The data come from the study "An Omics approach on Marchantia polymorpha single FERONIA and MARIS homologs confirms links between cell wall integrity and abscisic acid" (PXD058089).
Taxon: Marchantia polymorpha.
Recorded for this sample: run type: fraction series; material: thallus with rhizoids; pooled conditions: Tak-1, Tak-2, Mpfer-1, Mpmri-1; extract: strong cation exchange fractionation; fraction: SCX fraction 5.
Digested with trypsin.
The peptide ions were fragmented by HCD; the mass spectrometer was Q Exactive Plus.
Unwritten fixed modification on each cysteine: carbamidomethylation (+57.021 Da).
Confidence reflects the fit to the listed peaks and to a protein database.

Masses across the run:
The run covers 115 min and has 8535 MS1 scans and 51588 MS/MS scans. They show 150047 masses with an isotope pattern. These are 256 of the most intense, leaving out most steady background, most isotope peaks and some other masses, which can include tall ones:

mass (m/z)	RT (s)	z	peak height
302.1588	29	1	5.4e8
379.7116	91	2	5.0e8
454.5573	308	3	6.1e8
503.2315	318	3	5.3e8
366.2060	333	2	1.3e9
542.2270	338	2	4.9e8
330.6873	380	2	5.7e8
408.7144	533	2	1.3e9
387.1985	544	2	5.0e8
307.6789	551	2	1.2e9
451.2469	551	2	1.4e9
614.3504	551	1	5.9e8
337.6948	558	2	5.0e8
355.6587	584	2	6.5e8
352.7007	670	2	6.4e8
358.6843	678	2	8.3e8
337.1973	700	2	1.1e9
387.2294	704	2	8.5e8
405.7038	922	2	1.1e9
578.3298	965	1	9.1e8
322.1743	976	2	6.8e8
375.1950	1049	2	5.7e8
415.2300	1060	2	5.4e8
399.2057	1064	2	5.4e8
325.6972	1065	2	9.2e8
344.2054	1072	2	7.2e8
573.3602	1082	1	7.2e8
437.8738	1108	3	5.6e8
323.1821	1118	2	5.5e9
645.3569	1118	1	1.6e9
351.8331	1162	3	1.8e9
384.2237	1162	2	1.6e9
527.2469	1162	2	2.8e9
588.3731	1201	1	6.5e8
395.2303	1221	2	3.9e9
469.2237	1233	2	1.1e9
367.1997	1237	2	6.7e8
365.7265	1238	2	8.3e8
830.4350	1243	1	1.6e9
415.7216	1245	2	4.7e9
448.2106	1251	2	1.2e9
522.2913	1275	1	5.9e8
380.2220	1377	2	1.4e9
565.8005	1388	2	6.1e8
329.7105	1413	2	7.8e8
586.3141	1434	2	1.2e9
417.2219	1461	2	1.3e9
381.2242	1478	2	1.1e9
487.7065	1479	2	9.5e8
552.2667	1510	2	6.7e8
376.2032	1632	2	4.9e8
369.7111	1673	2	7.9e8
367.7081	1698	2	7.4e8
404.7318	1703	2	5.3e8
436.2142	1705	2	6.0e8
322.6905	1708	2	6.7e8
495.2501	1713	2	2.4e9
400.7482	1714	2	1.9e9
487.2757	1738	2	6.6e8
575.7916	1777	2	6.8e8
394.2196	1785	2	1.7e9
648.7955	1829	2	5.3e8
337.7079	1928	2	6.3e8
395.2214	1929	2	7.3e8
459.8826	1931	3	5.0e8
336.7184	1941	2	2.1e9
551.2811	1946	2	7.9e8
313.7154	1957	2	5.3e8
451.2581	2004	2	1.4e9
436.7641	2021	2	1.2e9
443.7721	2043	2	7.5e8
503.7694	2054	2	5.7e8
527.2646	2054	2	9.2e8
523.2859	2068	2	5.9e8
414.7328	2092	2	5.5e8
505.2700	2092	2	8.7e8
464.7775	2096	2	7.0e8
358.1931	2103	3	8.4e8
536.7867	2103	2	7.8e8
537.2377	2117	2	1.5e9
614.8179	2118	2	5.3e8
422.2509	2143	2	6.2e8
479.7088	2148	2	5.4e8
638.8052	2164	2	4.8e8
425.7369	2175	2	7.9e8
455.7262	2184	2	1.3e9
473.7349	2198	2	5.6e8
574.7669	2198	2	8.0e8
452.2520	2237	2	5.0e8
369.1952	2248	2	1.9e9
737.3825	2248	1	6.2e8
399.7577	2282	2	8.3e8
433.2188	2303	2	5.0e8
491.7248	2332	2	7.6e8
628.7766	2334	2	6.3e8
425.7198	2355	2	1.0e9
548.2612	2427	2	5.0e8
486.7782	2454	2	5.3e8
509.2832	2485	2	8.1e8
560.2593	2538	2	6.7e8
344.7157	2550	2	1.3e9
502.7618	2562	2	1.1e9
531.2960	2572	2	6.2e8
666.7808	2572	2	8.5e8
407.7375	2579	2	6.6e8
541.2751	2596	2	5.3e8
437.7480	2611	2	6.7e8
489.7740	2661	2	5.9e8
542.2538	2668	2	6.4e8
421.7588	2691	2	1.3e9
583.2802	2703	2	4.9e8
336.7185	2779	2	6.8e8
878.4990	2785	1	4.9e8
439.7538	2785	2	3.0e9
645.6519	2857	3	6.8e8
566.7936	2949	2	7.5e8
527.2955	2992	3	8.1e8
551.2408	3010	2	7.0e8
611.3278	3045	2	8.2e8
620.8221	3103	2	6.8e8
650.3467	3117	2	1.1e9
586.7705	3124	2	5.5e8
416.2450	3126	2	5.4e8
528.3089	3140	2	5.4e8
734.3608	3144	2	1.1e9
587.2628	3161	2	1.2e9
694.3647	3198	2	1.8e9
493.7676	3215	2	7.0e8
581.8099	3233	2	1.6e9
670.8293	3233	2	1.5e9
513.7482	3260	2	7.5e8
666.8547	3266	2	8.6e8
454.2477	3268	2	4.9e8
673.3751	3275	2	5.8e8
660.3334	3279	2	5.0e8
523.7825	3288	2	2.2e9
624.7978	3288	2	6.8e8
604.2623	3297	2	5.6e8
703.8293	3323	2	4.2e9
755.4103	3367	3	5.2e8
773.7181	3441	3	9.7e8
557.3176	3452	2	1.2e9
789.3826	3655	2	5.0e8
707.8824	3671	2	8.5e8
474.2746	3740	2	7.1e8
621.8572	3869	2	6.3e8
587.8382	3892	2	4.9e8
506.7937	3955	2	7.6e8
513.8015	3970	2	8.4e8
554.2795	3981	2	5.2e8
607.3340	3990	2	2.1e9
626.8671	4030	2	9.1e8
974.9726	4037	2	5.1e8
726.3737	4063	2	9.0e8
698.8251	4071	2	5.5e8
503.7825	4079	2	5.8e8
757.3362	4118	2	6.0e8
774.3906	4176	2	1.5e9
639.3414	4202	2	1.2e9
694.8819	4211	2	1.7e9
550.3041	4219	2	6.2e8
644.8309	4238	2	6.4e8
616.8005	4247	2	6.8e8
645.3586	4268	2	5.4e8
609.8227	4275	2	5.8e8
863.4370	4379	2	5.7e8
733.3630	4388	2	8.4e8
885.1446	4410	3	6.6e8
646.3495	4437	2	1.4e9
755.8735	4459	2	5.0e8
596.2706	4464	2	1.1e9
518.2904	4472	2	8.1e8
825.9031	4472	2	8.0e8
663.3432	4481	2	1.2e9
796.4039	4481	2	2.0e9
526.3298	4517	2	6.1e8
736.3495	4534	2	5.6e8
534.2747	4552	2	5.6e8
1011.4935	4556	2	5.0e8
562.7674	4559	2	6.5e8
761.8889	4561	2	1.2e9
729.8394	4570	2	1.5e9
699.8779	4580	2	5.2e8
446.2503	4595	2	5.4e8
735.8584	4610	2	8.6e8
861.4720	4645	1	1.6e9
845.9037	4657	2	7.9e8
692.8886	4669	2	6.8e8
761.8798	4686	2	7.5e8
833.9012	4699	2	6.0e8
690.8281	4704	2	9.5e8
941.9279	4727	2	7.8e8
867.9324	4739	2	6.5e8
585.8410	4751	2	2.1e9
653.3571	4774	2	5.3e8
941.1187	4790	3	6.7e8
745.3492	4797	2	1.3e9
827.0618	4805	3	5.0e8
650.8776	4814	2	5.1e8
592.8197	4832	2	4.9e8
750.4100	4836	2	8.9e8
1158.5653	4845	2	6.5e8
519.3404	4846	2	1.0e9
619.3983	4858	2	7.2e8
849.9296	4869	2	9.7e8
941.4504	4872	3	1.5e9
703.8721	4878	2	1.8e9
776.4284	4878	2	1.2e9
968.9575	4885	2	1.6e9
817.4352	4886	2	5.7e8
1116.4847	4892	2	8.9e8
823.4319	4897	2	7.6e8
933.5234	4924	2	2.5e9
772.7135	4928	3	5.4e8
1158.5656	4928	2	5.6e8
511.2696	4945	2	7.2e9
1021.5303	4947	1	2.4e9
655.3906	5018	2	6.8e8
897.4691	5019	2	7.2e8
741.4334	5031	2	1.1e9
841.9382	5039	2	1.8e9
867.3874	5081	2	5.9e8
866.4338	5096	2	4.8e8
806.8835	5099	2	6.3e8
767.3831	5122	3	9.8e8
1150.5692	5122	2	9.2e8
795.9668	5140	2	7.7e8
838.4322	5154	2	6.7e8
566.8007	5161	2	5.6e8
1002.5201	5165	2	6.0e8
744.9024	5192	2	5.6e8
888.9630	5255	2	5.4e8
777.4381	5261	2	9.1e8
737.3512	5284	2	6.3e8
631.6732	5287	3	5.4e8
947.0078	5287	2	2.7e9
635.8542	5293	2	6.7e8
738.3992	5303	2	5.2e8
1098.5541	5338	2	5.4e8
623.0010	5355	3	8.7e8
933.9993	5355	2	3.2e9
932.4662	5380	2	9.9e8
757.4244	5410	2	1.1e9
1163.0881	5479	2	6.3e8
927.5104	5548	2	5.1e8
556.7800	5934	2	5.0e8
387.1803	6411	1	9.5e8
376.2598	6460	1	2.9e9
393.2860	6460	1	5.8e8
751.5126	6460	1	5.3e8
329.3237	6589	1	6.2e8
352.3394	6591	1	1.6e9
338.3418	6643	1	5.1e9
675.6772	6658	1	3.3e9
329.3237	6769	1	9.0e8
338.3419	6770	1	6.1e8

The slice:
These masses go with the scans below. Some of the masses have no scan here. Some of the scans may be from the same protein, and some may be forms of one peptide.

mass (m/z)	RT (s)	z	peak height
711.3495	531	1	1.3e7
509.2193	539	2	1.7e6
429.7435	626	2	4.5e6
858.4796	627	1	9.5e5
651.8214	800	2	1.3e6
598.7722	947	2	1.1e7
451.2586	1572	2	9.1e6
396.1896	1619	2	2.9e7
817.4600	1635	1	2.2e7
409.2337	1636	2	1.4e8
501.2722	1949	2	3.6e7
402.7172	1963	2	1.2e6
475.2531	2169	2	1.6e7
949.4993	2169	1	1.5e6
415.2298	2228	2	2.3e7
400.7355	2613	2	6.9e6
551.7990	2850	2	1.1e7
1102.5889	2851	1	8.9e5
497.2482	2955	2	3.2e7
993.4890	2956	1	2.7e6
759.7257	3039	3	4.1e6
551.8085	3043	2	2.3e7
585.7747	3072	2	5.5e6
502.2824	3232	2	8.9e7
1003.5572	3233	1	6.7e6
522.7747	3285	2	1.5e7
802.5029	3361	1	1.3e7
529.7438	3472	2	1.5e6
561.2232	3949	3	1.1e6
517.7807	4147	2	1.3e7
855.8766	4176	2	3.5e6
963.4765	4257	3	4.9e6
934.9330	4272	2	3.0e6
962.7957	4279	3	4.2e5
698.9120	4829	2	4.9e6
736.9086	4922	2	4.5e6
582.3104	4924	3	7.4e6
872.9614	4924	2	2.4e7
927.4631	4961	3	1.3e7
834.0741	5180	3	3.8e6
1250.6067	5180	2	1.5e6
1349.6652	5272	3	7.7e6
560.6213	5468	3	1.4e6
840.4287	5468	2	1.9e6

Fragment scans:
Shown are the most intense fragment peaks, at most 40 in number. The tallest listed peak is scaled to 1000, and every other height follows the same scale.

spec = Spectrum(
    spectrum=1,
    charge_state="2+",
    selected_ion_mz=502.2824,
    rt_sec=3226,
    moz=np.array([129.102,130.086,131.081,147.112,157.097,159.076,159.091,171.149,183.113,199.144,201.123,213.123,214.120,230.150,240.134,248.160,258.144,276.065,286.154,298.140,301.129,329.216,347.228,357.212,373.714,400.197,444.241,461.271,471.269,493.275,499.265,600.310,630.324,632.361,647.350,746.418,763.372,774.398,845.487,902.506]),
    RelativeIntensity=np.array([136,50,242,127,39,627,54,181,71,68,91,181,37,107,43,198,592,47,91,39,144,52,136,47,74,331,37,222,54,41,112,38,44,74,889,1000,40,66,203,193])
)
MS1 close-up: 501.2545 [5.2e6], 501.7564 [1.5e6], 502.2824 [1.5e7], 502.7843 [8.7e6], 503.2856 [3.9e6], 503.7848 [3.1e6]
Peak annotations: 147.11: y1, 248.16: y2, 347.23: y3, 461.27: y4, 647.35: y5, 746.42: y6, 373.71: y6²⁺, 845.49: y7, 902.51: y8, 159.08: b2, 258.14: b3, 357.21: b4, 129.10: y1-H2O, 130.09: y1-NH3, 329.22: y3-H2O, 444.24: y4-NH3, 630.32: y5-NH3, 240.13: b3-H2O, 131.08: a2, 230.15: a3, 493.28: precursor-H2O²⁺, 157.10: int. GV, 171.15: int. VV-CO, 183.11: int. VT-H2O, 199.14: int. VV, 201.12: int. VT, 214.12: int. NV, 286.15: int. VW, 301.13: int. WN, 400.20: int. VWN, 499.27: int. VVWN, 159.09: imm W
Candidate: TGVVWNVTK
Confidence: firm, 99%

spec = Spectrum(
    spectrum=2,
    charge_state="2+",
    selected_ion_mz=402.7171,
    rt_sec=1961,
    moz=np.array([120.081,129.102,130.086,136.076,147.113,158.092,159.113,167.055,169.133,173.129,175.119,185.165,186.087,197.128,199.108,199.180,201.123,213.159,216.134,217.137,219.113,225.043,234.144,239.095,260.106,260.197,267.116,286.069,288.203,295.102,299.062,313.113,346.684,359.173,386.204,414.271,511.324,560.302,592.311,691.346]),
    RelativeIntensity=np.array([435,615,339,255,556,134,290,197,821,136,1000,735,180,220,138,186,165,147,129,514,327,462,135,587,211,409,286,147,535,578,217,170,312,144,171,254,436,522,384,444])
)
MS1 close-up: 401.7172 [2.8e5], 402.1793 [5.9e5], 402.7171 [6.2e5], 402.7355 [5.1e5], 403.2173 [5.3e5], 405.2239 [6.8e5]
Peak annotations: 147.11: y1, 260.20: y2, 560.30: y5, 691.35: y6, 359.17: b3, 129.10: y1-H2O, 130.09: y1-NH3, 217.14: a2
Candidate: LMNADLK
Confidence: firm, 99%

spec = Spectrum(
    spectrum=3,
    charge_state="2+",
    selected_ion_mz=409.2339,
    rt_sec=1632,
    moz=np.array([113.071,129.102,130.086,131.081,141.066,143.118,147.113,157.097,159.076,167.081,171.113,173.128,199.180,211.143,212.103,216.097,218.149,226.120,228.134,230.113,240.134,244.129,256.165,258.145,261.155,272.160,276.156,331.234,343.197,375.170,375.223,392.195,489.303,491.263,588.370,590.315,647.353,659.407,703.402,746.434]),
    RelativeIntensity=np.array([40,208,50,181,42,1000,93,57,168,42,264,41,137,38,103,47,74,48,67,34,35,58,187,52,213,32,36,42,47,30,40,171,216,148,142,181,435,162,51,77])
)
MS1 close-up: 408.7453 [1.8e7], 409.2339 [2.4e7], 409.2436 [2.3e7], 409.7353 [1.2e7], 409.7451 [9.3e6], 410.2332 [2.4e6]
Peak annotations: 147.11: y1, 261.16: y2, 392.20: y3, 491.26: y4, 647.35: y6, 171.11: b2, 228.13: b3, 129.10: y1-H2O, 130.09: y1-NH3, 244.13: y2-NH3, 375.17: y3-NH3, 143.12: a2, 157.10: int. VG, 256.17: int. VGV
Candidate: AVGVVMNK
Confidence: firm, 99%
Looks chimeric with: ASAVSALAK, 2+, precursor 409.24. Ions: 159.08: b2, 218.15: y2, 230.11: b3, 331.23: y3, 489.30: y5, 588.37: y6, 659.41: y7

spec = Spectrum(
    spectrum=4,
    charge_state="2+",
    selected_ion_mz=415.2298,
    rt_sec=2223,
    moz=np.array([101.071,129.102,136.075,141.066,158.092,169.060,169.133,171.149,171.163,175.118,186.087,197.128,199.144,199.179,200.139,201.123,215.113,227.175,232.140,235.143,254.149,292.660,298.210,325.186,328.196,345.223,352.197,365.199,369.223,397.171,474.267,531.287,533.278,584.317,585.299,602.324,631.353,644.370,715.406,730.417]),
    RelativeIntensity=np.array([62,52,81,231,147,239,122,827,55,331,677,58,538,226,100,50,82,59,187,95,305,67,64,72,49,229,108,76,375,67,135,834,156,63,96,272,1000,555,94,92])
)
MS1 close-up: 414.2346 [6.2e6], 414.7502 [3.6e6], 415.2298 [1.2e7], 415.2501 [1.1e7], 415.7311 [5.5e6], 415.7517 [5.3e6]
Peak annotations: 175.12: y1, 232.14: y2, 345.22: y3, 531.29: y5, 644.37: y6, 186.09: b2, 215.11: y2-NH3, 328.20: y3-NH3, 169.06: b2-NH3, 397.17: b4-NH3, 158.09: a2
Candidate: ANLDALGR
Confidence: firm, 99%
Looks chimeric with: VVVYPPR, 2+, precursor 415.25. Ions: 199.14: b2, 298.21: b3, 369.22: y3, 631.35: y5, 730.42: y6

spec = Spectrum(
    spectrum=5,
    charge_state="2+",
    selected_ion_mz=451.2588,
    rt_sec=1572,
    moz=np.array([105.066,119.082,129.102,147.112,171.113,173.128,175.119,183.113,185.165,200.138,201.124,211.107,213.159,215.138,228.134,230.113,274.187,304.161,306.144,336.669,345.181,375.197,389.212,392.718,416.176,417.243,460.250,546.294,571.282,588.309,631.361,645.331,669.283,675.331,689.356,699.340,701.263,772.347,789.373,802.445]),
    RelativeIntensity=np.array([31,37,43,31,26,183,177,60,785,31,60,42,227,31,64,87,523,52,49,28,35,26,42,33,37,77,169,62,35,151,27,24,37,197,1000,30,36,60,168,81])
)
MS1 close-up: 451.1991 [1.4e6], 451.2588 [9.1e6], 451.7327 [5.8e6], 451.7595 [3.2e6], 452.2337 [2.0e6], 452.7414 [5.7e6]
Peak annotations: 175.12: y1, 274.19: y2, 389.21: y3, 460.25: y4, 588.31: y5, 689.36: y6, 345.18: y6²⁺, 802.45: y7, 213.16: b2, 571.28: y5-NH3, 336.67: y6-NH3²⁺, 392.72: y7-H2O²⁺, 185.17: a2, 215.14: int. IT, 230.11: int. TQ, 416.18: int. TQAD
Candidate: VITQADVR
Confidence: firm, 99%

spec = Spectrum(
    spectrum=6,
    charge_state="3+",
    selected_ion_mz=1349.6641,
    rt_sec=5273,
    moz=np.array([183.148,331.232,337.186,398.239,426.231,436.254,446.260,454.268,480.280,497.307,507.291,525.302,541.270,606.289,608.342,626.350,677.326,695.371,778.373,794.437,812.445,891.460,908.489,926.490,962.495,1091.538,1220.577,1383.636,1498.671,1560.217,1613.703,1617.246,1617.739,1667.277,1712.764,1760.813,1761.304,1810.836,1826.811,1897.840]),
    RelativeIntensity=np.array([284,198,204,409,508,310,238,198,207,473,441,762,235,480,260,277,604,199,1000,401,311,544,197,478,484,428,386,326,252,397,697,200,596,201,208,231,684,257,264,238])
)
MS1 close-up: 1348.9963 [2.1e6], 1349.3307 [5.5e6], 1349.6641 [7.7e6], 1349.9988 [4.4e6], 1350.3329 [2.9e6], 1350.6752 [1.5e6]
Peak annotations: 331.23: y3, 446.26: y4, 606.29: y5, 677.33: y6, 778.37: y7, 891.46: y8, 962.50: y9, 1091.54: y10, 1220.58: y11, 1383.64: y12, 1498.67: y13, 1613.70: y14, 1712.76: y15, 1826.81: y16, 1897.84: y17, 1560.22: y29²⁺, 1617.25: y30²⁺, 1760.81: y33²⁺, 426.23: b5, 525.30: b6, 626.35: b7, 812.45: b9, 926.49: b10, 507.29: b6-H2O, 608.34: b7-H2O, 695.37: b8-H2O, 794.44: b9-H2O, 908.49: b10-H2O, 398.24: a5, 497.31: a6, 541.27: int. PSNNK, 1617.74: y30²⁺ 13C, 1761.30: y33²⁺ 13C
Candidate: ASGPIVTSVNPSNNKPIATVAEANVDDYEEALTACDLAK with an M+2 precursor
Confidence: fair, 80%
Close rivals: ASGPIVTSVNPSN[+0.9840]NKPIATVAEANVDDYEEALTACDLAK with an M+1 precursor (speculative, 5%); ASGPIVTSVNPSNN[+0.9840]KPIATVAEANVDDYEEALTACDLAK with an M+1 precursor (speculative, 5%)

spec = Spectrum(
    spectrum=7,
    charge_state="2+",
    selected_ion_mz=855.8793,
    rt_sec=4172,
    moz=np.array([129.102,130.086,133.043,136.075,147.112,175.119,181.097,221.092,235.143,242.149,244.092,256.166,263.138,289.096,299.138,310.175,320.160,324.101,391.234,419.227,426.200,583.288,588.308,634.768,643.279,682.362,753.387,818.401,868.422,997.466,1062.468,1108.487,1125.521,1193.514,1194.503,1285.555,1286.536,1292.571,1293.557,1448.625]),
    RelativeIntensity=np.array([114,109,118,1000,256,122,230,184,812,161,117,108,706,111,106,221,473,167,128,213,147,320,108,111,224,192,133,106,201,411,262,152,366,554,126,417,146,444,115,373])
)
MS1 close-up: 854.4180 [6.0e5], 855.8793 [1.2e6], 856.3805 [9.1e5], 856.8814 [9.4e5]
Peak annotations: 147.11: y1, 310.18: y2, 583.29: y4, 682.36: y5, 753.39: y6, 868.42: y7, 997.47: y8, 1125.52: y9, 1285.56: y10, 643.28: y10²⁺, 1448.63: y11, 263.14: b2, 426.20: b3, 129.10: y1-H2O, 130.09: y1-NH3, 1108.49: y9-NH3, 634.77: y10-NH3²⁺, 235.14: a2, 289.10: int. CQ, 324.10: int. YC, 133.04: imm C(cam), 136.08: imm Y
Candidate: VYYCQEDAVCLYK
Confidence: firm, 99%
Looks chimeric with: YGVVVMDEETGEVQR, 2+, precursor 855.91. Ions: 175.12: y1, 221.09: b2, 320.16: b3, 419.23: b4, 588.31: y5, 818.40: y7, 1062.47: y9, 1193.51: y10, 1292.57: y11

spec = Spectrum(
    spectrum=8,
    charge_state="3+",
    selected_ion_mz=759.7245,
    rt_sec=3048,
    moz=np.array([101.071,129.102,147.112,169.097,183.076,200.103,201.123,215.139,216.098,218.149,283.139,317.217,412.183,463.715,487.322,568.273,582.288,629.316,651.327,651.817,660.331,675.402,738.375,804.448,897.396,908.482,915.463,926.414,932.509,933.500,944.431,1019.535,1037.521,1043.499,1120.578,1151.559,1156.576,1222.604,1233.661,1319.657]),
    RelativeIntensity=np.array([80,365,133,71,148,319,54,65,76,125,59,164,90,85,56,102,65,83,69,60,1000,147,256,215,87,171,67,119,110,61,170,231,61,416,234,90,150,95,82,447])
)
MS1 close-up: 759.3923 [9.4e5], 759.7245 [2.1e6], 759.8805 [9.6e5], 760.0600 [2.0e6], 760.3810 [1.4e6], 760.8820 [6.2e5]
Peak annotations: 147.11: y1, 218.15: y2, 317.22: y3, 487.32: y5, 675.40: y7, 804.45: y8, 932.51: y9, 1019.54: y10, 1120.58: y11, 1233.66: y12, 944.43: b9, 1043.50: b10, 1156.58: b11, 629.32: b12²⁺, 129.10: y1-H2O, 201.12: y2-NH3, 915.46: y9-NH3, 926.41: b9-H2O, 463.72: b9-H2O²⁺, 215.14: int. IT, 216.10: int. SQ, 101.07: imm Q
Candidate: KPGTDQESTVITSQESTAVVAK with an M+1 precursor
Confidence: firm, 99%

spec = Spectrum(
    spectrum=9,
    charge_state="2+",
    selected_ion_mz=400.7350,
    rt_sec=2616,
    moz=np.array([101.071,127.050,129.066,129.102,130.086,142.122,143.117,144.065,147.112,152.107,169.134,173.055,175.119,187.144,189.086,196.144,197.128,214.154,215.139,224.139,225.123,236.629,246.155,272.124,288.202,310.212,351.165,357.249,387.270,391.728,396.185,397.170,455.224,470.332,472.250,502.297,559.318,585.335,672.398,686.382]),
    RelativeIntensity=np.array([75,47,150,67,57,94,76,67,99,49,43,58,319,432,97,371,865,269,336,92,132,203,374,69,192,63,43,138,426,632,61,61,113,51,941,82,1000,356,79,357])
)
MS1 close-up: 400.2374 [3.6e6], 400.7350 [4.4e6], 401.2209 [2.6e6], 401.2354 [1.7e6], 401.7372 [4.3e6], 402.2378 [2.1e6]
Peak annotations: 175.12: y1, 288.20: y2, 387.27: y3, 502.30: y4, 559.32: y5, 672.40: y6, 224.14: b2-H2O, 225.12: b2-NH3, 396.19: b4-H2O, 397.17: b4-NH3, 101.07: a1, 214.15: a2, 391.73: precursor-H2O²⁺, 272.12: int. GDV
Candidate: QIGDVLR
Confidence: good, 95%

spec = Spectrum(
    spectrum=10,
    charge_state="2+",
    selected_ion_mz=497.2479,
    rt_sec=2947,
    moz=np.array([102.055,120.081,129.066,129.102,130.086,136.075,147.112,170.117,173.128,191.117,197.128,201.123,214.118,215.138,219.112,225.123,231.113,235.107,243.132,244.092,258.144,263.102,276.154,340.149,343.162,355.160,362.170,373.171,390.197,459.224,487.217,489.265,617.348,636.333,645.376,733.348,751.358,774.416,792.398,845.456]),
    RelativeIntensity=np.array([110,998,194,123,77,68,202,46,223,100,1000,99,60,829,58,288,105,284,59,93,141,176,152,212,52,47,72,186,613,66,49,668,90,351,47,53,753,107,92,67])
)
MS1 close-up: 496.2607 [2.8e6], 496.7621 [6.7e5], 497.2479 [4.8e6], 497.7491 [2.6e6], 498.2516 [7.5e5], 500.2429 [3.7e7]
Peak annotations: 147.11: y1, 276.15: y2, 390.20: y3, 489.27: y4, 636.33: y5, 751.36: y6, 243.13: b2, 129.10: y1-H2O, 130.09: y1-NH3, 258.14: y2-H2O, 373.17: y3-NH3, 733.35: y6-H2O, 225.12: b2-H2O, 340.15: b3-H2O, 487.22: b4-H2O, 102.06: a1, 215.14: a2, 214.12: int. VN, 235.11: int. DF-CO, 244.09: int. NE, 263.10: int. DF, 343.16: int. VNE, 362.17: int. DFV, 120.08: imm F
Candidate: EIDFVNEK
Confidence: firm, 99%

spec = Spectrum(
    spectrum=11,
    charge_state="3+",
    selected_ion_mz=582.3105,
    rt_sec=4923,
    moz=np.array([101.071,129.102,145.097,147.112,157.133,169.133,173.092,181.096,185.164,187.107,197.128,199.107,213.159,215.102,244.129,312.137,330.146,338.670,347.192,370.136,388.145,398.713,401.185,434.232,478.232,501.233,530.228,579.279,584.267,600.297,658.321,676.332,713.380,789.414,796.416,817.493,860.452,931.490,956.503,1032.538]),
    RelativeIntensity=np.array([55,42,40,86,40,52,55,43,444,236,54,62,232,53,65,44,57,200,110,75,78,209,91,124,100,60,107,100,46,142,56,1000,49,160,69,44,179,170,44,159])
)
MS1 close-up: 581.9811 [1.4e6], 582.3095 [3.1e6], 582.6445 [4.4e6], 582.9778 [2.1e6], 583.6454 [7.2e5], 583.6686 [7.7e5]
Peak annotations: 147.11: y1, 347.19: y3, 478.23: y4, 579.28: y5, 676.33: y6, 338.67: y6²⁺, 789.41: y7, 860.45: y8, 931.49: y9, 1032.54: y10, 213.16: b2, 600.30: b6, 713.38: b7, 956.50: b10, 129.10: y1-H2O, 658.32: y6-H2O, 796.42: b8-H2O, 185.16: a2, 145.10: int. TA-CO, 173.09: int. TA, 181.10: int. PT-H2O, 199.11: int. PT, 244.13: int. TAA, 312.14: int. PTM-H2O, 330.15: int. PTM, 388.15: int. DGSQ, 401.19: int. PTMA, 530.23: int. PTMAE, 101.07: imm Q
Candidate: VLDGSQITAALPTMAEK
Confidence: firm, 99%

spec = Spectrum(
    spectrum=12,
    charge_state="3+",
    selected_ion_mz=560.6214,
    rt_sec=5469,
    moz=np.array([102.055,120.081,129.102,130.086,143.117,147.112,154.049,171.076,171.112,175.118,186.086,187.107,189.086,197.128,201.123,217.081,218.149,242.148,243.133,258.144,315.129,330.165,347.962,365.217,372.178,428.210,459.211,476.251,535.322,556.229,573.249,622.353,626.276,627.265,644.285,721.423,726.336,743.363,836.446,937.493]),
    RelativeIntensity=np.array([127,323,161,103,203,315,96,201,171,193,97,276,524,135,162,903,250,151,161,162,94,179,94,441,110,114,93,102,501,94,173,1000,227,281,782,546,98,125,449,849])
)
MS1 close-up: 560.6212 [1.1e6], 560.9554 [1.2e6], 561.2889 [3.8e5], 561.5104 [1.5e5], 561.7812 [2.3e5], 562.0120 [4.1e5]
Peak annotations: 147.11: y1, 218.15: y2, 365.22: y3, 535.32: y5, 622.35: y6, 721.42: y7, 836.45: y8, 937.49: y9, 217.08: b2, 330.17: b3, 459.21: b4, 573.25: b5, 644.29: b6, 129.10: y1-H2O, 130.09: y1-NH3, 201.12: y2-NH3, 626.28: b6-H2O, 627.27: b6-NH3, 189.09: a2, 143.12: int. AV-CO, 171.11: int. AV, 186.09: int. NA, 187.11: int. VS, 243.13: int. EL, 258.14: int. SGL, 315.13: int. ENA, 372.18: int. ELE, 428.21: int. LENA, 102.06: imm E, 120.08: imm F
Candidate: SELENAVTDVSGLFAK
Confidence: firm, 99%

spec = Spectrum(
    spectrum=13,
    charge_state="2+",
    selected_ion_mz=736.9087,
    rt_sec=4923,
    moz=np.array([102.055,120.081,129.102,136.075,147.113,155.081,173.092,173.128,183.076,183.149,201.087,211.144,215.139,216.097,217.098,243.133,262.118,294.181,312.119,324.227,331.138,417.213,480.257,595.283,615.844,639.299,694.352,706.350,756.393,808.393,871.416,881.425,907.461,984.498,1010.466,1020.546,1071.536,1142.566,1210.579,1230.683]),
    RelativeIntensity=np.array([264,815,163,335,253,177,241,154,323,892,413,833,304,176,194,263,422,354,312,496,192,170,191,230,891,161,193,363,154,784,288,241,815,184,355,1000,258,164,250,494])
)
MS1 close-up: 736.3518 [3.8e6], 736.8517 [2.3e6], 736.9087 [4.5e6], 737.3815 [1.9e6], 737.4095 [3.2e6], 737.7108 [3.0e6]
Peak annotations: 480.26: y4, 595.28: y5, 694.35: y6, 808.39: y7, 907.46: y8, 1020.55: y9, 1230.68: y11, 615.84: y11²⁺, 243.13: b2, 215.14: a2, 324.23: int. PIL, 102.06: imm E, 136.08: imm Y
Candidate: LEPILVNVDAAYR
Confidence: firm, 99%
Looks chimeric with: EAEASLDYDAIFK, 2+, precursor 736.35. Ions: 147.11: y1, 201.09: b2, 294.18: y2, 756.39: y6, 871.42: y7, 984.50: y8, 1071.54: y9, 1142.57: y10

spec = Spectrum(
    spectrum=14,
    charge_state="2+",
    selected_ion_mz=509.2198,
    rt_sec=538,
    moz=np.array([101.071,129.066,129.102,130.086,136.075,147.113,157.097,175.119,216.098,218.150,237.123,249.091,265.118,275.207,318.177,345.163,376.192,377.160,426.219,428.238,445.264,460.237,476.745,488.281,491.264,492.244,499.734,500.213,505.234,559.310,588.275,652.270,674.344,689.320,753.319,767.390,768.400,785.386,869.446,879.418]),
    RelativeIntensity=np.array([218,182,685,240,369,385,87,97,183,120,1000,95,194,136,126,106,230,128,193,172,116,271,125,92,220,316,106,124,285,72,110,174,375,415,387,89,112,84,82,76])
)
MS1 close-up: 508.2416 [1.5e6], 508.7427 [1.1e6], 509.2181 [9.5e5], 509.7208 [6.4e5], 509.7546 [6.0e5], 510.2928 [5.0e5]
Peak annotations: 175.12: y1, 376.19: y4, 505.23: y5, 652.27: y6, 753.32: y7, 377.16: y7²⁺, 265.12: b2, 588.28: y6-CH4SO, 689.32: y7-CH4SO, 345.16: y7-CH4SO²⁺, 237.12: a2, 500.21: precursor-H2O²⁺, 136.08: imm Y
Candidate: TYTM[+15.9949]EGSGR
Confidence: firm, 99%

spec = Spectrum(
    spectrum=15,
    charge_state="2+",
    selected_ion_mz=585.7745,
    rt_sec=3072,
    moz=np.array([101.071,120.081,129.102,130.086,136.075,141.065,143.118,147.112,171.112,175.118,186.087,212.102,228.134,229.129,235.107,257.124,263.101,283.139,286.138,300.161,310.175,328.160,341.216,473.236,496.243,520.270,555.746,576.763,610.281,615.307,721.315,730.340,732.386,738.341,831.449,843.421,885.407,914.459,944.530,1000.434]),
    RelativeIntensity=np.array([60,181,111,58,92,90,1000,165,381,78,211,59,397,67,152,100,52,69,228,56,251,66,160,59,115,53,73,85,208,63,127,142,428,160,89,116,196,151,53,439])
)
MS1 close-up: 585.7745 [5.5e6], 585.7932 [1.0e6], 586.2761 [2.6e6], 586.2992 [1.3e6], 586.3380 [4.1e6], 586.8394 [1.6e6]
Peak annotations: 147.11: y1, 310.18: y2, 496.24: y4, 610.28: y5, 738.34: y6, 885.41: y7, 1000.43: y8, 171.11: b2, 286.14: b3, 129.10: y1-H2O, 130.09: y1-NH3, 721.32: y6-NH3, 143.12: a2, 576.76: precursor-H2O²⁺, 235.11: int. DF-CO, 263.10: int. DF, 101.07: imm Q, 120.08: imm F, 136.08: imm Y
Candidate: GLDFQNGEYK
Confidence: firm, 99%
Looks chimeric with: GGAAALDAAYYK, 2+, precursor 585.79. Ions: 186.09: b3, 257.12: b4, 328.16: b5, 473.24: y3, 615.31: y5, 730.34: y6, 843.42: y7, 914.46: y8

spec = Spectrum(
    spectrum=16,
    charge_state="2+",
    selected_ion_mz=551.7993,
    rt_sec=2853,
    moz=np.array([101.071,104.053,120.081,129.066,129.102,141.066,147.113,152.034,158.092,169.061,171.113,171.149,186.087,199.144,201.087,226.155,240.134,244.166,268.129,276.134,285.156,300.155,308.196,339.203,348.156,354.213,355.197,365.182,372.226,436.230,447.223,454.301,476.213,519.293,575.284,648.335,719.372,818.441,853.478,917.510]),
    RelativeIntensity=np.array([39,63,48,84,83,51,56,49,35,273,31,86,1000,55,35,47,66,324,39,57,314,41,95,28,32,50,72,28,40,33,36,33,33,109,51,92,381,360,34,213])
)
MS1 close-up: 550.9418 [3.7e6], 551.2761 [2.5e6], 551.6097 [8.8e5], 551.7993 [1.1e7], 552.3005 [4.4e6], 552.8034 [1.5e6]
Peak annotations: 147.11: y1, 244.17: y2, 372.23: y3, 519.29: y4, 648.34: y5, 719.37: y6, 818.44: y7, 917.51: y8, 186.09: b2, 285.16: b3, 129.10: y1-H2O, 226.16: y2-H2O, 354.21: y3-H2O, 355.20: y3-NH3, 169.06: b2-NH3, 268.13: b3-NH3, 158.09: a2, 171.11: int. VA, 171.15: int. VV-CO, 199.14: int. VV, 201.09: int. AE, 276.13: int. FQ, 300.16: int. VAE, 348.16: int. AEF, 447.22: int. VAEF, 476.21: int. AEFQ, 101.07: imm Q, 120.08: imm F
Candidate: GQVVAEFQPK
Confidence: firm, 99%

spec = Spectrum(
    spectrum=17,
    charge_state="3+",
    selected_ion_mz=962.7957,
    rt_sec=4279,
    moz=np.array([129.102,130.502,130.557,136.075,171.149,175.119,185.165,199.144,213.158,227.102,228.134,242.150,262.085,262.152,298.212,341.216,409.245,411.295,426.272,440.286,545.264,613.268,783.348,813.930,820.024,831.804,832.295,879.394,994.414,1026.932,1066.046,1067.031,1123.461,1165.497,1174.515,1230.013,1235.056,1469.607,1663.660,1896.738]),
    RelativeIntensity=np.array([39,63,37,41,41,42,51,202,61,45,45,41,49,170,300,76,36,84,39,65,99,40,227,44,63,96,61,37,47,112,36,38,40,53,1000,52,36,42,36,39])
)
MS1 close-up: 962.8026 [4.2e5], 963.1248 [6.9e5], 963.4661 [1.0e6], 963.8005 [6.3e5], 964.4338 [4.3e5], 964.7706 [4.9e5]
Peak annotations: 175.12: y1, 262.15: y2, 545.26: y5, 613.27: y11²⁺, 1469.61: y13, 1026.93: y19²⁺, 1174.52: y22²⁺, 199.14: b2, 298.21: b3, 411.30: b4, 1165.50: y22-H2O²⁺, 1230.01: y23-NH3²⁺, 171.15: a2, 185.17: int. VI-CO, 213.16: int. VI, 227.10: int. EP, 228.13: int. NI, 242.15: int. IQ, 341.22: int. VIQ, 440.29: int. VVIQ
Candidate: VVVIQPPTPSGNIDDEPSEETHPADSR
Confidence: good, 90%

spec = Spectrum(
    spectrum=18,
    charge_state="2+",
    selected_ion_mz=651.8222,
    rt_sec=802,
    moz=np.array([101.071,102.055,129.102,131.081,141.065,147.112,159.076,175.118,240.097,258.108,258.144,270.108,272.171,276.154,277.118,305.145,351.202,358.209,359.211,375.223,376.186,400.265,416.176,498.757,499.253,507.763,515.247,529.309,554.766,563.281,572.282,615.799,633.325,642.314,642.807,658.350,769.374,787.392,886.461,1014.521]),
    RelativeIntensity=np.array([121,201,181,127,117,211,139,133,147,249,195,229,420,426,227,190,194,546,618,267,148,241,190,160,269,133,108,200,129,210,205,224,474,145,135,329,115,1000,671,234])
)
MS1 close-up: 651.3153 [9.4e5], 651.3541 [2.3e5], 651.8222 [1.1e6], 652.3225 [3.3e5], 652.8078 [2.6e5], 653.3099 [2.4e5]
Peak annotations: 175.12: y1, 272.17: y2, 400.27: y3, 529.31: y4, 658.35: y5, 787.39: y6, 886.46: y7, 1014.52: y8, 507.76: y8²⁺, 572.28: y9²⁺, 615.80: y10²⁺, 159.08: b2, 416.18: b4, 515.25: b5, 769.37: y6-H2O, 498.76: y8-H2O²⁺, 499.25: y8-NH3²⁺, 563.28: y9-H2O²⁺, 141.07: b2-H2O, 270.11: b3-H2O, 131.08: a2, 642.31: precursor-H2O²⁺, 642.81: precursor-NH3²⁺, 240.10: int. EQ-H2O, 258.11: int. EQ, 258.14: int. EK, 101.07: imm Q, 102.06: imm E
Candidate: ASEQVEEEKPR with an M+1 precursor
Confidence: firm, 99%

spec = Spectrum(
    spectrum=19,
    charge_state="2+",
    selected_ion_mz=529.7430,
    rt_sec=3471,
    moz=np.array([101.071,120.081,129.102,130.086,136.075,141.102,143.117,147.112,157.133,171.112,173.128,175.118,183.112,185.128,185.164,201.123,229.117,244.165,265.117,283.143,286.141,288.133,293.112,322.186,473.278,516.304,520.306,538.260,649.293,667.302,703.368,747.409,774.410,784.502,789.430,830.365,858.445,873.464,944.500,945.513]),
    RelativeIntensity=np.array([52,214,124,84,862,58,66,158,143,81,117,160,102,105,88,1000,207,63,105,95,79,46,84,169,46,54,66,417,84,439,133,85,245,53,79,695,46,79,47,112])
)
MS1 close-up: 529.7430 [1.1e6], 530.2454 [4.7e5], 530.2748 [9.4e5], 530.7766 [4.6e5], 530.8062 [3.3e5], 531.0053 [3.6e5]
Peak annotations: 175.12: y1, 322.19: y2, 538.26: y4, 667.30: y5, 830.37: y6, 229.12: b2, 649.29: y5-H2O, 201.12: a2, 265.12: int. YE-CO, 293.11: int. YE, 120.08: imm F, 136.08: imm Y
Candidate: DLYESEFR
Confidence: good, 90%

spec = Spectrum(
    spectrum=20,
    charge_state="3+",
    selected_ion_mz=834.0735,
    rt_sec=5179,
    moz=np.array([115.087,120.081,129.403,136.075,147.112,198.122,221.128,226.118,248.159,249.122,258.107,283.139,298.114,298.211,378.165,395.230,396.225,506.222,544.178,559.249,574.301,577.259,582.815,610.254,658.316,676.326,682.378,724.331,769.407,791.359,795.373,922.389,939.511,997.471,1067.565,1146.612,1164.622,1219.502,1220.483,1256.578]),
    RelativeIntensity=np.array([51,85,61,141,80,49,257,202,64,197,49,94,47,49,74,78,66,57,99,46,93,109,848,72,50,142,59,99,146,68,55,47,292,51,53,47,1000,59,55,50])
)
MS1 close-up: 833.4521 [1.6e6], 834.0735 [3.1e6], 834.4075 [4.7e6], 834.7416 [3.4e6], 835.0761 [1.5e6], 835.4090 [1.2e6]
Peak annotations: 147.11: y1, 248.16: y2, 395.23: y3, 682.38: y6, 769.41: y7, 939.51: y9, 1067.57: y10, 1164.62: y11, 582.82: y11²⁺, 249.12: b2, 378.17: b3, 506.22: b4, 577.26: b5, 676.33: b6, 791.36: b7, 922.39: b8, 1146.61: y11-H2O, 574.30: y11-NH3²⁺, 559.25: b5-H2O, 658.32: b6-H2O, 1219.50: b11-H2O, 1220.48: b11-NH3, 221.13: a2, 198.12: int. PQ-CO, 226.12: int. PQ, 258.11: int. EQ, 283.14: int. PQG, 396.23: int. PQGL, 120.08: imm F
Candidate: TFEQAVDMNNSVPQGLSSSIFTK
Confidence: firm, 99%

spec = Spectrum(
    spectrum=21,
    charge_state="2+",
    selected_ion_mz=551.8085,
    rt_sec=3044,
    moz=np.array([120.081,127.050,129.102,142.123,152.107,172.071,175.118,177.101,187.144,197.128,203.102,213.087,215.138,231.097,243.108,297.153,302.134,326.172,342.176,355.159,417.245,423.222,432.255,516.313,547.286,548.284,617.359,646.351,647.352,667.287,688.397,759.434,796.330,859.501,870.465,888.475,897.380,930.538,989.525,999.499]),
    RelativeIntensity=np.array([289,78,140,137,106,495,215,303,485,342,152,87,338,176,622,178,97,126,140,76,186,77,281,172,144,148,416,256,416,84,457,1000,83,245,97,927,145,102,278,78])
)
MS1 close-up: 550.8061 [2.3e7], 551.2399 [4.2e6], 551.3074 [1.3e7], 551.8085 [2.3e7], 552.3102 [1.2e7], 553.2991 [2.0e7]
Peak annotations: 175.12: y1, 417.25: y3, 516.31: y4, 617.36: y5, 688.40: y6, 759.43: y7, 888.48: y8, 989.53: y9, 215.14: b2, 870.47: y8-H2O, 197.13: b2-H2O, 326.17: b3-H2O, 187.14: a2, 203.10: int. TE-CO, 213.09: int. TE-H2O, 231.10: int. TE, 302.13: int. TEA
Candidate: LTEAATVLER
Confidence: firm, 99%
Looks chimeric with: GFTEEDFEK, 2+, precursor 551.24. Ions: 423.22: y3, 667.29: y5, 796.33: y6, 897.38: y7

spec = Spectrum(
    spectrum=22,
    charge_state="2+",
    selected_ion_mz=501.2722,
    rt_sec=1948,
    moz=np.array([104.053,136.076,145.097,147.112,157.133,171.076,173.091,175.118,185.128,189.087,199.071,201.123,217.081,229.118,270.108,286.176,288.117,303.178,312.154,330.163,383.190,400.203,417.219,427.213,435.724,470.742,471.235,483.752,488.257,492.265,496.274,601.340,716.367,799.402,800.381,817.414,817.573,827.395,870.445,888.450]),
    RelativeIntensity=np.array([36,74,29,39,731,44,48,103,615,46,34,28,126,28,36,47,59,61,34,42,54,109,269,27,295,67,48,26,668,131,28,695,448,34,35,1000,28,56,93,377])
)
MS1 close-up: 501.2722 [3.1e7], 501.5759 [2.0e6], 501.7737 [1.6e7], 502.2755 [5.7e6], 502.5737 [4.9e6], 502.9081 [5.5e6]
Peak annotations: 175.12: y1, 303.18: y2, 417.22: y3, 488.26: y4, 601.34: y5, 716.37: y6, 817.41: y7, 888.45: y8, 185.13: b2, 286.18: b3, 471.24: y4-NH3, 799.40: y7-H2O, 800.38: y7-NH3, 400.20: y7-H2O²⁺, 870.45: y8-H2O, 435.72: y8-H2O²⁺, 383.19: b4-H2O, 496.27: b5-H2O, 157.13: a2, 492.27: precursor-H2O²⁺, 145.10: int. AT-CO, 173.09: int. AT, 189.09: int. TD-CO, 199.07: int. TD-H2O, 201.12: int. DL-CO, 217.08: int. TD, 229.12: int. DL, 270.11: int. ATD-H2O, 288.12: int. ATD, 312.15: int. TDL-H2O, 330.16: int. TDL
Candidate: LATDLANQR
Confidence: firm, 99%

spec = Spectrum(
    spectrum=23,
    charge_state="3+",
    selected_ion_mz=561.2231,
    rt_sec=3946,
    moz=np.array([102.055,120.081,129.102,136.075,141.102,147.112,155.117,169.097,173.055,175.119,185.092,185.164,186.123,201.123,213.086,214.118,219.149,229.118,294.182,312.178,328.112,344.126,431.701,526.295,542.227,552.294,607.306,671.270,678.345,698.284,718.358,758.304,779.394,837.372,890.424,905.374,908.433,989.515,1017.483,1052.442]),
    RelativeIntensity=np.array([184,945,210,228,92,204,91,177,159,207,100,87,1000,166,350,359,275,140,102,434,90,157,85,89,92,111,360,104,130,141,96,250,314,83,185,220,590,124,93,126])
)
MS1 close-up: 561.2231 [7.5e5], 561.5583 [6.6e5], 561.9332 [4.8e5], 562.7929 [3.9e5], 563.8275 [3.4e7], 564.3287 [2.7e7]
Peak annotations: 175.12: y1, 312.18: y2, 542.23: y4, 671.27: y5, 758.30: y6, 905.37: y7, 1052.44: y8, 698.28: y11²⁺, 173.06: b2, 344.13: int. PDM, 102.06: imm E, 120.08: imm F
Candidate: DGNPDMFFSEDDHR
Confidence: firm, 99%

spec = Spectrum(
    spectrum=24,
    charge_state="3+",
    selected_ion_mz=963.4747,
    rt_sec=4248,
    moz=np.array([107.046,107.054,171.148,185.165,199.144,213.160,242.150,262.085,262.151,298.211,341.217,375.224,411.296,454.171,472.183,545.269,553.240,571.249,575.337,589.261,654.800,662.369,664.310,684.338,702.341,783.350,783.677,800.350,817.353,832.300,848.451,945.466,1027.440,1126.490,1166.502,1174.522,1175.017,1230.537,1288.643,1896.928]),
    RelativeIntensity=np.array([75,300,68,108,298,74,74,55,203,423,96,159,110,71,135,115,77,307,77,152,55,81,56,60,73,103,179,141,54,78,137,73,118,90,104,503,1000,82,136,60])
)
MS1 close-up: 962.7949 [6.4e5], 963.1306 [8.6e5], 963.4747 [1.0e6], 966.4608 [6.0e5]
Peak annotations: 262.15: y2, 545.27: y5, 1027.44: y19²⁺, 1126.49: y21²⁺, 1175.02: y22²⁺, 199.14: b2, 298.21: b3, 411.30: b4, 664.31: y6-H2O, 1166.50: y22-NH3²⁺, 1230.54: y23-NH3²⁺, 171.15: a2, 185.17: int. VI-CO, 213.16: int. VI, 242.15: int. IQ, 341.22: int. VIQ
Candidate: VVVIQPPTPSGN[+0.9840]IDDEPSEETHPADSR with an M+1 precursor
Confidence: tentative, 60%
Close rivals: VVVIQPPTPSGNIDDEPSEETHPADSR with an M+2 precursor (speculative, 25%)

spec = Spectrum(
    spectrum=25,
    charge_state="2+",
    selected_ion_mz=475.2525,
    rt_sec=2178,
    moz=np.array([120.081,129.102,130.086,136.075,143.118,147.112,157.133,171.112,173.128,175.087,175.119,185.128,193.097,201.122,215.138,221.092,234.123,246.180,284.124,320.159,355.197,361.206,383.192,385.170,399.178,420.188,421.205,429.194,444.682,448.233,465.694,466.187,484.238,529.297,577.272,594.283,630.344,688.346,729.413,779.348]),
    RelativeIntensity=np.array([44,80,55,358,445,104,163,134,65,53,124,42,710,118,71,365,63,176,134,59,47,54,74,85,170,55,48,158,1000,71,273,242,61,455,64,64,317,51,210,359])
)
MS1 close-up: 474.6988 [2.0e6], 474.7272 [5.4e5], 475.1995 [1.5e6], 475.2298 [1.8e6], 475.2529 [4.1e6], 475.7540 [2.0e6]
Peak annotations: 147.11: y1, 246.18: y2, 361.21: y3, 529.30: y5, 630.34: y6, 729.41: y7, 221.09: b2, 320.16: b3, 421.21: b4, 129.10: y1-H2O, 130.09: y1-NH3, 193.10: a2, 173.13: int. VT-CO, 201.12: int. VT, 284.12: int. PAD, 383.19: int. PADV, 385.17: int. TPAD, 136.08: imm Y
Candidate: GYVTPADVK
Confidence: firm, 99%

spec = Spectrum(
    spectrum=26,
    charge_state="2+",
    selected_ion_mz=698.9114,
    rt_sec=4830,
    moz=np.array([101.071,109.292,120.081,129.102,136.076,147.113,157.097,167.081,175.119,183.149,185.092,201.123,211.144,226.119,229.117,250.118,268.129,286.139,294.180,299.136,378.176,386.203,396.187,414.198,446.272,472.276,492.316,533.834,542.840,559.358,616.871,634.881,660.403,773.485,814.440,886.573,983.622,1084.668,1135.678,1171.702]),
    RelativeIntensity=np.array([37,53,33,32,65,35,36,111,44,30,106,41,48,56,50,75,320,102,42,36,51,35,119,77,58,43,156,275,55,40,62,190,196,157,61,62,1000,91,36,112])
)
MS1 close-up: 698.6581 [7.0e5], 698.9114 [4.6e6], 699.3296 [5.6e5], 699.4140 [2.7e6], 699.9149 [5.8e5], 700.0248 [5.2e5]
Peak annotations: 175.12: y1, 446.27: y4, 559.36: y5, 660.40: y6, 773.49: y7, 886.57: y8, 983.62: y9, 492.32: y9²⁺, 1084.67: y10, 542.84: y10²⁺, 1171.70: y11, 634.88: y12²⁺, 226.12: b3, 414.20: b5, 533.83: y10-H2O²⁺, 396.19: b5-H2O, 101.07: a2, 386.20: a5, 157.10: int. PS-CO, 167.08: int. PS-H2O, 183.15: int. PL-CO, 185.09: int. PS, 201.12: int. VT, 211.14: int. PL, 268.13: int. PST-H2O, 286.14: int. PST
Candidate: GAPSTPLITIAVTR
Confidence: firm, 99%

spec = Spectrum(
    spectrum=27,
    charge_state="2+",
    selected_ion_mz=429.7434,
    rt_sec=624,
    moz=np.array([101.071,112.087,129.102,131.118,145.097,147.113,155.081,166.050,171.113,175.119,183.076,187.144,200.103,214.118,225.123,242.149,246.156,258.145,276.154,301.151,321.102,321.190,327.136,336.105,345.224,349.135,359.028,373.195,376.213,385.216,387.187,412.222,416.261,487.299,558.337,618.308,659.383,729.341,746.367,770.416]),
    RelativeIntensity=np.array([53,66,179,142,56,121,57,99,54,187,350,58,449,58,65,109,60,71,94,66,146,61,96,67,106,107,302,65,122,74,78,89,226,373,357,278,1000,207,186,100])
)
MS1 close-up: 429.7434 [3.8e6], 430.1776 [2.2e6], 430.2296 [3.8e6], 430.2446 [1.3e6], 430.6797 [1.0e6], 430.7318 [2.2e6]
Peak annotations: 175.12: y1, 246.16: y2, 345.22: y3, 416.26: y4, 487.30: y5, 558.34: y6, 659.38: y7, 200.10: b2, 301.15: b3, 321.19: y7-H2O²⁺, 770.42: y8-NH3, 385.22: y8-H2O²⁺, 183.08: b2-NH3, 171.11: int. AV, 214.12: int. AAA, 242.15: int. AAV, 101.07: imm Q, 112.09: imm R-NH3
Candidate: AQTAAAVAR
Confidence: firm, 99%

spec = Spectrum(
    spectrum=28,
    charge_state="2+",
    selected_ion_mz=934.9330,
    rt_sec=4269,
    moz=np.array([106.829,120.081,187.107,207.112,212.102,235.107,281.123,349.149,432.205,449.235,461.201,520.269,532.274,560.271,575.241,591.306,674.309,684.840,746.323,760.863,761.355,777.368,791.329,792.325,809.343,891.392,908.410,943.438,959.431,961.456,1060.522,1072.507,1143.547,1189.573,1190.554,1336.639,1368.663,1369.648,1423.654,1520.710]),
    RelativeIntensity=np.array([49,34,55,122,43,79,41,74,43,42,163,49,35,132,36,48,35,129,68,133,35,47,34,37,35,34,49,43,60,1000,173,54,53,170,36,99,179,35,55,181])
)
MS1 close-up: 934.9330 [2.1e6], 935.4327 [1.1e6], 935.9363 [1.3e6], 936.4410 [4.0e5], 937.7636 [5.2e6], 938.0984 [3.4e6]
Peak annotations: 449.24: y4, 520.27: y5, 591.31: y6, 777.37: y8, 961.46: y10, 1060.52: y11, 1189.57: y12, 1336.64: y13, 1423.65: y14, 1520.71: y15, 760.86: y15²⁺, 235.11: b2, 349.15: b3, 809.34: b7, 908.41: b8, 432.21: y4-NH3, 943.44: y10-H2O, 791.33: b7-H2O, 792.33: b7-NH3, 891.39: b8-NH3, 207.11: a2, 212.10: int. NP, 461.20: int. PSFE, 560.27: int. PSFEV, 120.08: imm F
Candidate: SFNPSFEVPSGEAASSQK
Confidence: firm, 99%

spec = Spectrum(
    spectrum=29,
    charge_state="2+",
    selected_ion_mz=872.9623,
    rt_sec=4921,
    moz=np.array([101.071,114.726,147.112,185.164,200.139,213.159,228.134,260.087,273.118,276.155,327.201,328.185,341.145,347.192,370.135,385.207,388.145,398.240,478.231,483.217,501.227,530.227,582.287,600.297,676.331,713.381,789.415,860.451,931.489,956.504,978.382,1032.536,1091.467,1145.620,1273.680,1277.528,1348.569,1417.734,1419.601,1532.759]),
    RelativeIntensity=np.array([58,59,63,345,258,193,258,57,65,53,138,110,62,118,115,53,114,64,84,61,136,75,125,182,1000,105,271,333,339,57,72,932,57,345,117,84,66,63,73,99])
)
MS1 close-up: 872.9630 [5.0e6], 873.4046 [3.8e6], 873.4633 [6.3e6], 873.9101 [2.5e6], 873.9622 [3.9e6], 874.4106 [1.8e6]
The same neutral mass as scan 11, at another charge and at about the same time. The peaks in common include that scan's y1, y3, y4, y6, y7, y8, y9 and y10.
Peak annotations: 147.11: y1, 276.16: y2, 347.19: y3, 478.23: y4, 676.33: y6, 789.42: y7, 860.45: y8, 931.49: y9, 1032.54: y10, 1145.62: y11, 1273.68: y12, 1417.73: y14, 1532.76: y15, 213.16: b2, 328.19: b3, 385.21: b4, 600.30: b6, 713.38: b7, 956.50: b10, 582.29: b6-H2O, 185.16: a2, 260.09: int. DGS, 273.12: int. GSQ, 388.15: int. DGSQ, 530.23: int. PTMAE, 101.07: imm Q
Candidate: VLDGSQITAALPTMAEK
Confidence: firm, 99%

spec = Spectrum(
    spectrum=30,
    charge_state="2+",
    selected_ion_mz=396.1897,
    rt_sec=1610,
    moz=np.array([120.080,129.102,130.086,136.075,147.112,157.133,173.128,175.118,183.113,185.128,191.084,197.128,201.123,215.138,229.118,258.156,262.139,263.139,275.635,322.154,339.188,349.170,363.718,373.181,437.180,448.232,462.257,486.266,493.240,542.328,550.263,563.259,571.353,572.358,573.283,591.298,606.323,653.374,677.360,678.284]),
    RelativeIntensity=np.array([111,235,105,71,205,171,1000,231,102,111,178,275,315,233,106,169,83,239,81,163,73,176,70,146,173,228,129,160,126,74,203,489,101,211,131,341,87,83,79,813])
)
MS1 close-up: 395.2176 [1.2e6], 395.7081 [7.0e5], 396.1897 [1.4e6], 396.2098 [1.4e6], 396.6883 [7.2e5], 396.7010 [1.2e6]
Peak annotations: none
Candidate: no peptide assigned

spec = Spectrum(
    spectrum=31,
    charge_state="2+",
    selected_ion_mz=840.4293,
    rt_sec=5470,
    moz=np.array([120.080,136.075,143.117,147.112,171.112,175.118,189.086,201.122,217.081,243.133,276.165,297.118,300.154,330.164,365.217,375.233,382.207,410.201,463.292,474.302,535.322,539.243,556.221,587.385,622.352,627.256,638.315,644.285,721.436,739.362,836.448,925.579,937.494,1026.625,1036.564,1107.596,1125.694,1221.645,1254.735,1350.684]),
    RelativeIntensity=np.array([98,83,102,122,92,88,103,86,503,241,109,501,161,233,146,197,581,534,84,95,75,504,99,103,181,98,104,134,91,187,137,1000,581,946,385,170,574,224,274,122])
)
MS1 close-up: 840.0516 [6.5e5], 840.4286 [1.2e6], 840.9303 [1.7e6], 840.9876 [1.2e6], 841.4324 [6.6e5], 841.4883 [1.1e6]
The same neutral mass as scan 12, at another charge and at about the same time. The peaks in common include scan 12's b3, b6, y1, y3, y5, y6, y8 and y9.
Peak annotations: 147.11: y1, 365.22: y3, 535.32: y5, 622.35: y6, 836.45: y8, 937.49: y9, 1036.56: y10, 1107.60: y11, 1221.65: y12, 1350.68: y13, 217.08: b2, 330.16: b3, 644.29: b6, 201.12: y2-NH3, 556.22: b5-NH3, 627.26: b6-NH3, 189.09: a2, 120.08: imm F
Candidate: SELENAVTDVSGLFAK
Confidence: firm, 99%

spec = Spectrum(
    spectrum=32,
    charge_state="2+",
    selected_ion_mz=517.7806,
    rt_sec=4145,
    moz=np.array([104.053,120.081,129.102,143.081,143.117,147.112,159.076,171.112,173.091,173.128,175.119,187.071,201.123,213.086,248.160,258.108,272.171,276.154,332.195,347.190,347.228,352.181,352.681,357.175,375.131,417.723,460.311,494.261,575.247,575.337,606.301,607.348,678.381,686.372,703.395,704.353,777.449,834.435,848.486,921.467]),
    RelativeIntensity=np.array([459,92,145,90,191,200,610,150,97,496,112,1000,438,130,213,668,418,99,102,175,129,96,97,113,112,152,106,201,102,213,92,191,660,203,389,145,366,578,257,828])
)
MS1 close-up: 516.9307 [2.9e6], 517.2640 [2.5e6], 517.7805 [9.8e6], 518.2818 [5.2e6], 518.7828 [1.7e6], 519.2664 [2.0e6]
Peak annotations: 147.11: y1, 276.15: y2, 347.19: y3, 494.26: y4, 607.35: y5, 678.38: y6, 777.45: y7, 848.49: y8, 187.07: b2, 258.11: b3, 357.18: b4, 129.10: y1-H2O, 159.08: a2, 143.08: int. AA, 143.12: int. AV-CO, 171.11: int. AV, 332.20: int. ALF, 120.08: imm F
Candidate: DAAVALFAEK
Confidence: firm, 99%
Looks chimeric with: LSMQDLVTK, 2+, precursor 517.78. Ions: 201.12: b2, 248.16: y2, 347.23: y3, 460.31: y4, 575.25: b5, 575.34: y5, 703.40: y6, 834.44: y7, 921.47: y8

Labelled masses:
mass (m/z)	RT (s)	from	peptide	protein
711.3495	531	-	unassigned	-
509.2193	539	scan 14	TYTM[+15.9949]EGSGR	Kinesin motor domain-containing protein (A0A176W369)
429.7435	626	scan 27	AQTAAAVAR	MICOS complex subunit MIC60 (A0A176VK28)
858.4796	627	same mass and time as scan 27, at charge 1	AQTAAAVAR	MICOS complex subunit MIC60 (A0A176VK28)
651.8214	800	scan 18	ASEQVEEEKPR with an M+1 precursor	MICOS complex subunit MIC60 (A0A176VK28)
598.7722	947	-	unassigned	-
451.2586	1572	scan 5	VITQADVR	Kinesin motor domain-containing protein (A0A176W369)
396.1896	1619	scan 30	unassigned	-
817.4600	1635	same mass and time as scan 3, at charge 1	AVGVVMNK	60S ribosomal protein L21 (A0A176WA97)
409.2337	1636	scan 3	AVGVVMNK	60S ribosomal protein L21 (A0A176WA97)
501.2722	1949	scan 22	LATDLANQR	Thioredoxin domain-containing protein (A0A176WJR9)
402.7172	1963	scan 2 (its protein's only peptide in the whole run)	LMNADLK	Uncharacterized protein (A0A176VSC7) (rests on one peptide)
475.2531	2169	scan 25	GYVTPADVK	EF-hand domain-containing protein (A0A176WMY0)
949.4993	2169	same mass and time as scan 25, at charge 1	GYVTPADVK	EF-hand domain-containing protein (A0A176WMY0)
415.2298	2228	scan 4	ANLDALGR	aldehyde dehydrogenase (NAD(+)) (A0A176WSL2)
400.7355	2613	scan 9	QIGDVLR	aldehyde dehydrogenase (NAD(+)) (A0A176WSL2)
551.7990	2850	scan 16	GQVVAEFQPK	Thioredoxin domain-containing protein (A0A176WJR9)
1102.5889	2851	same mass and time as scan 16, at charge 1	GQVVAEFQPK	Thioredoxin domain-containing protein (A0A176WJR9)
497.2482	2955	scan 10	EIDFVNEK	Thioredoxin domain-containing protein (A0A176WJR9)
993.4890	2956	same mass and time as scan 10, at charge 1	EIDFVNEK	Thioredoxin domain-containing protein (A0A176WJR9)
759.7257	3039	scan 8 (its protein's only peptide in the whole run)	KPGTDQESTVITSQESTAVVAK with an M+1 precursor	Uncharacterized protein (A0A176W294) (rests on one peptide)
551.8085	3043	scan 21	LTEAATVLER	MICOS complex subunit MIC60 (A0A176VK28)
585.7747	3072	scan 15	GLDFQNGEYK	aldehyde dehydrogenase (NAD(+)) (A0A176WSL2)
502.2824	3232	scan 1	TGVVWNVTK	60S ribosomal protein L21 (A0A176WA97)
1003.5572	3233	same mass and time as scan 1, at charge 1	TGVVWNVTK	60S ribosomal protein L21 (A0A176WA97)
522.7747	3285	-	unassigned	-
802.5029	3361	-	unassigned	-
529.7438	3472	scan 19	DLYESEFR	Protein N-terminal asparagine amidohydrolase (A0A176WKK6)
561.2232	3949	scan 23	DGNPDMFFSEDDHR	MICOS complex subunit MIC60 (A0A176VK28)
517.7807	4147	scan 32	DAAVALFAEK	Thioredoxin domain-containing protein (A0A176WJR9)
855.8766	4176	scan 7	VYYCQEDAVCLYK	Thioredoxin domain-containing protein (A0A176WJR9)
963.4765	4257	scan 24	VVVIQPPTPSGN[+0.9840]IDDEPSEETHPADSR with an M+1 precursor (uncertain)	Protein N-terminal asparagine amidohydrolase (A0A176WKK6)
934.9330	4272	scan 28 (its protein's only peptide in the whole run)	SFNPSFEVPSGEAASSQK	Uncharacterized protein (A0A176W294) (rests on one peptide)
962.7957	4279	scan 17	VVVIQPPTPSGNIDDEPSEETHPADSR	Protein N-terminal asparagine amidohydrolase (A0A176WKK6)
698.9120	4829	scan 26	GAPSTPLITIAVTR	aldehyde dehydrogenase (NAD(+)) (A0A176WSL2)
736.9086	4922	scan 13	LEPILVNVDAAYR	EF-hand domain-containing protein (A0A176WMY0)
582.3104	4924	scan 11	VLDGSQITAALPTMAEK	EF-hand domain-containing protein (A0A176WMY0)
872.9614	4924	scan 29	VLDGSQITAALPTMAEK	EF-hand domain-containing protein (A0A176WMY0)
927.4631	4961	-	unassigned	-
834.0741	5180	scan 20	TFEQAVDMNNSVPQGLSSSIFTK	aldehyde dehydrogenase (NAD(+)) (A0A176WSL2)
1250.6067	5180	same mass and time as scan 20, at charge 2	TFEQAVDMNNSVPQGLSSSIFTK	aldehyde dehydrogenase (NAD(+)) (A0A176WSL2)
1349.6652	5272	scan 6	ASGPIVTSVNPSNNKPIATVAEANVDDYEEALTACDLAK with an M+2 precursor (uncertain)	aldehyde dehydrogenase (NAD(+)) (A0A176WSL2)
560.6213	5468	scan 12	SELENAVTDVSGLFAK	Kinesin motor domain-containing protein (A0A176W369)
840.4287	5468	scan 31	SELENAVTDVSGLFAK	Kinesin motor domain-containing protein (A0A176W369)

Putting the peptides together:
- Scans 1 and 3: 2 peptides of 60S ribosomal protein L21 (AXG93_3893s1150, A0A176WA97). These scans cover residues 61-69 and 71-78 of its 165 residues.
- Scans 4, 6, 9, 15, 20 and 26: 6 peptides of aldehyde dehydrogenase (NAD(+)) (AXG93_2782s1170, A0A176WSL2). These scans cover residues 2-11, 33-71, 88-102, 191-204 and 411-433 of its 511 residues.
- Scans 5, 12, 14 and 31: 3 peptides of Kinesin motor domain-containing protein (AXG93_4413s1040, A0A176W369). These scans cover residues 107-115, 506-521 and 999-1006 of its 1016 residues.
- Scans 7, 10, 16, 22 and 32: 5 peptides of Thioredoxin domain-containing protein (AXG93_3218s1080, A0A176WJR9). These scans cover residues 107-116, 446-455, 625-633, 702-709 and 1058-1070 of its 1108 residues.
- Scans 8 and 28: 2 peptides of Uncharacterized protein (AXG93_3817s1150, A0A176W294). These scans cover residues 71-110 of its 115 residues.
- Scans 11, 13, 25 and 29: 3 peptides of EF-hand domain-containing protein (AXG93_2953s1030, A0A176WMY0). These scans cover residues 9-25, 39-47 and 329-341 of its 341 residues.
- Scans 17, 19 and 24: 2 peptides of Protein N-terminal asparagine amidohydrolase (AXG93_2651s1110, A0A176WKK6). These scans cover residues 99-125 and 209-216 of its 410 residues.
- Scans 18, 21, 23 and 27: 4 peptides of MICOS complex subunit MIC60 (AXG93_3818s1240, A0A176VK28). These scans cover residues 211-221, 275-288, 494-502 and 688-697 of its 740 residues.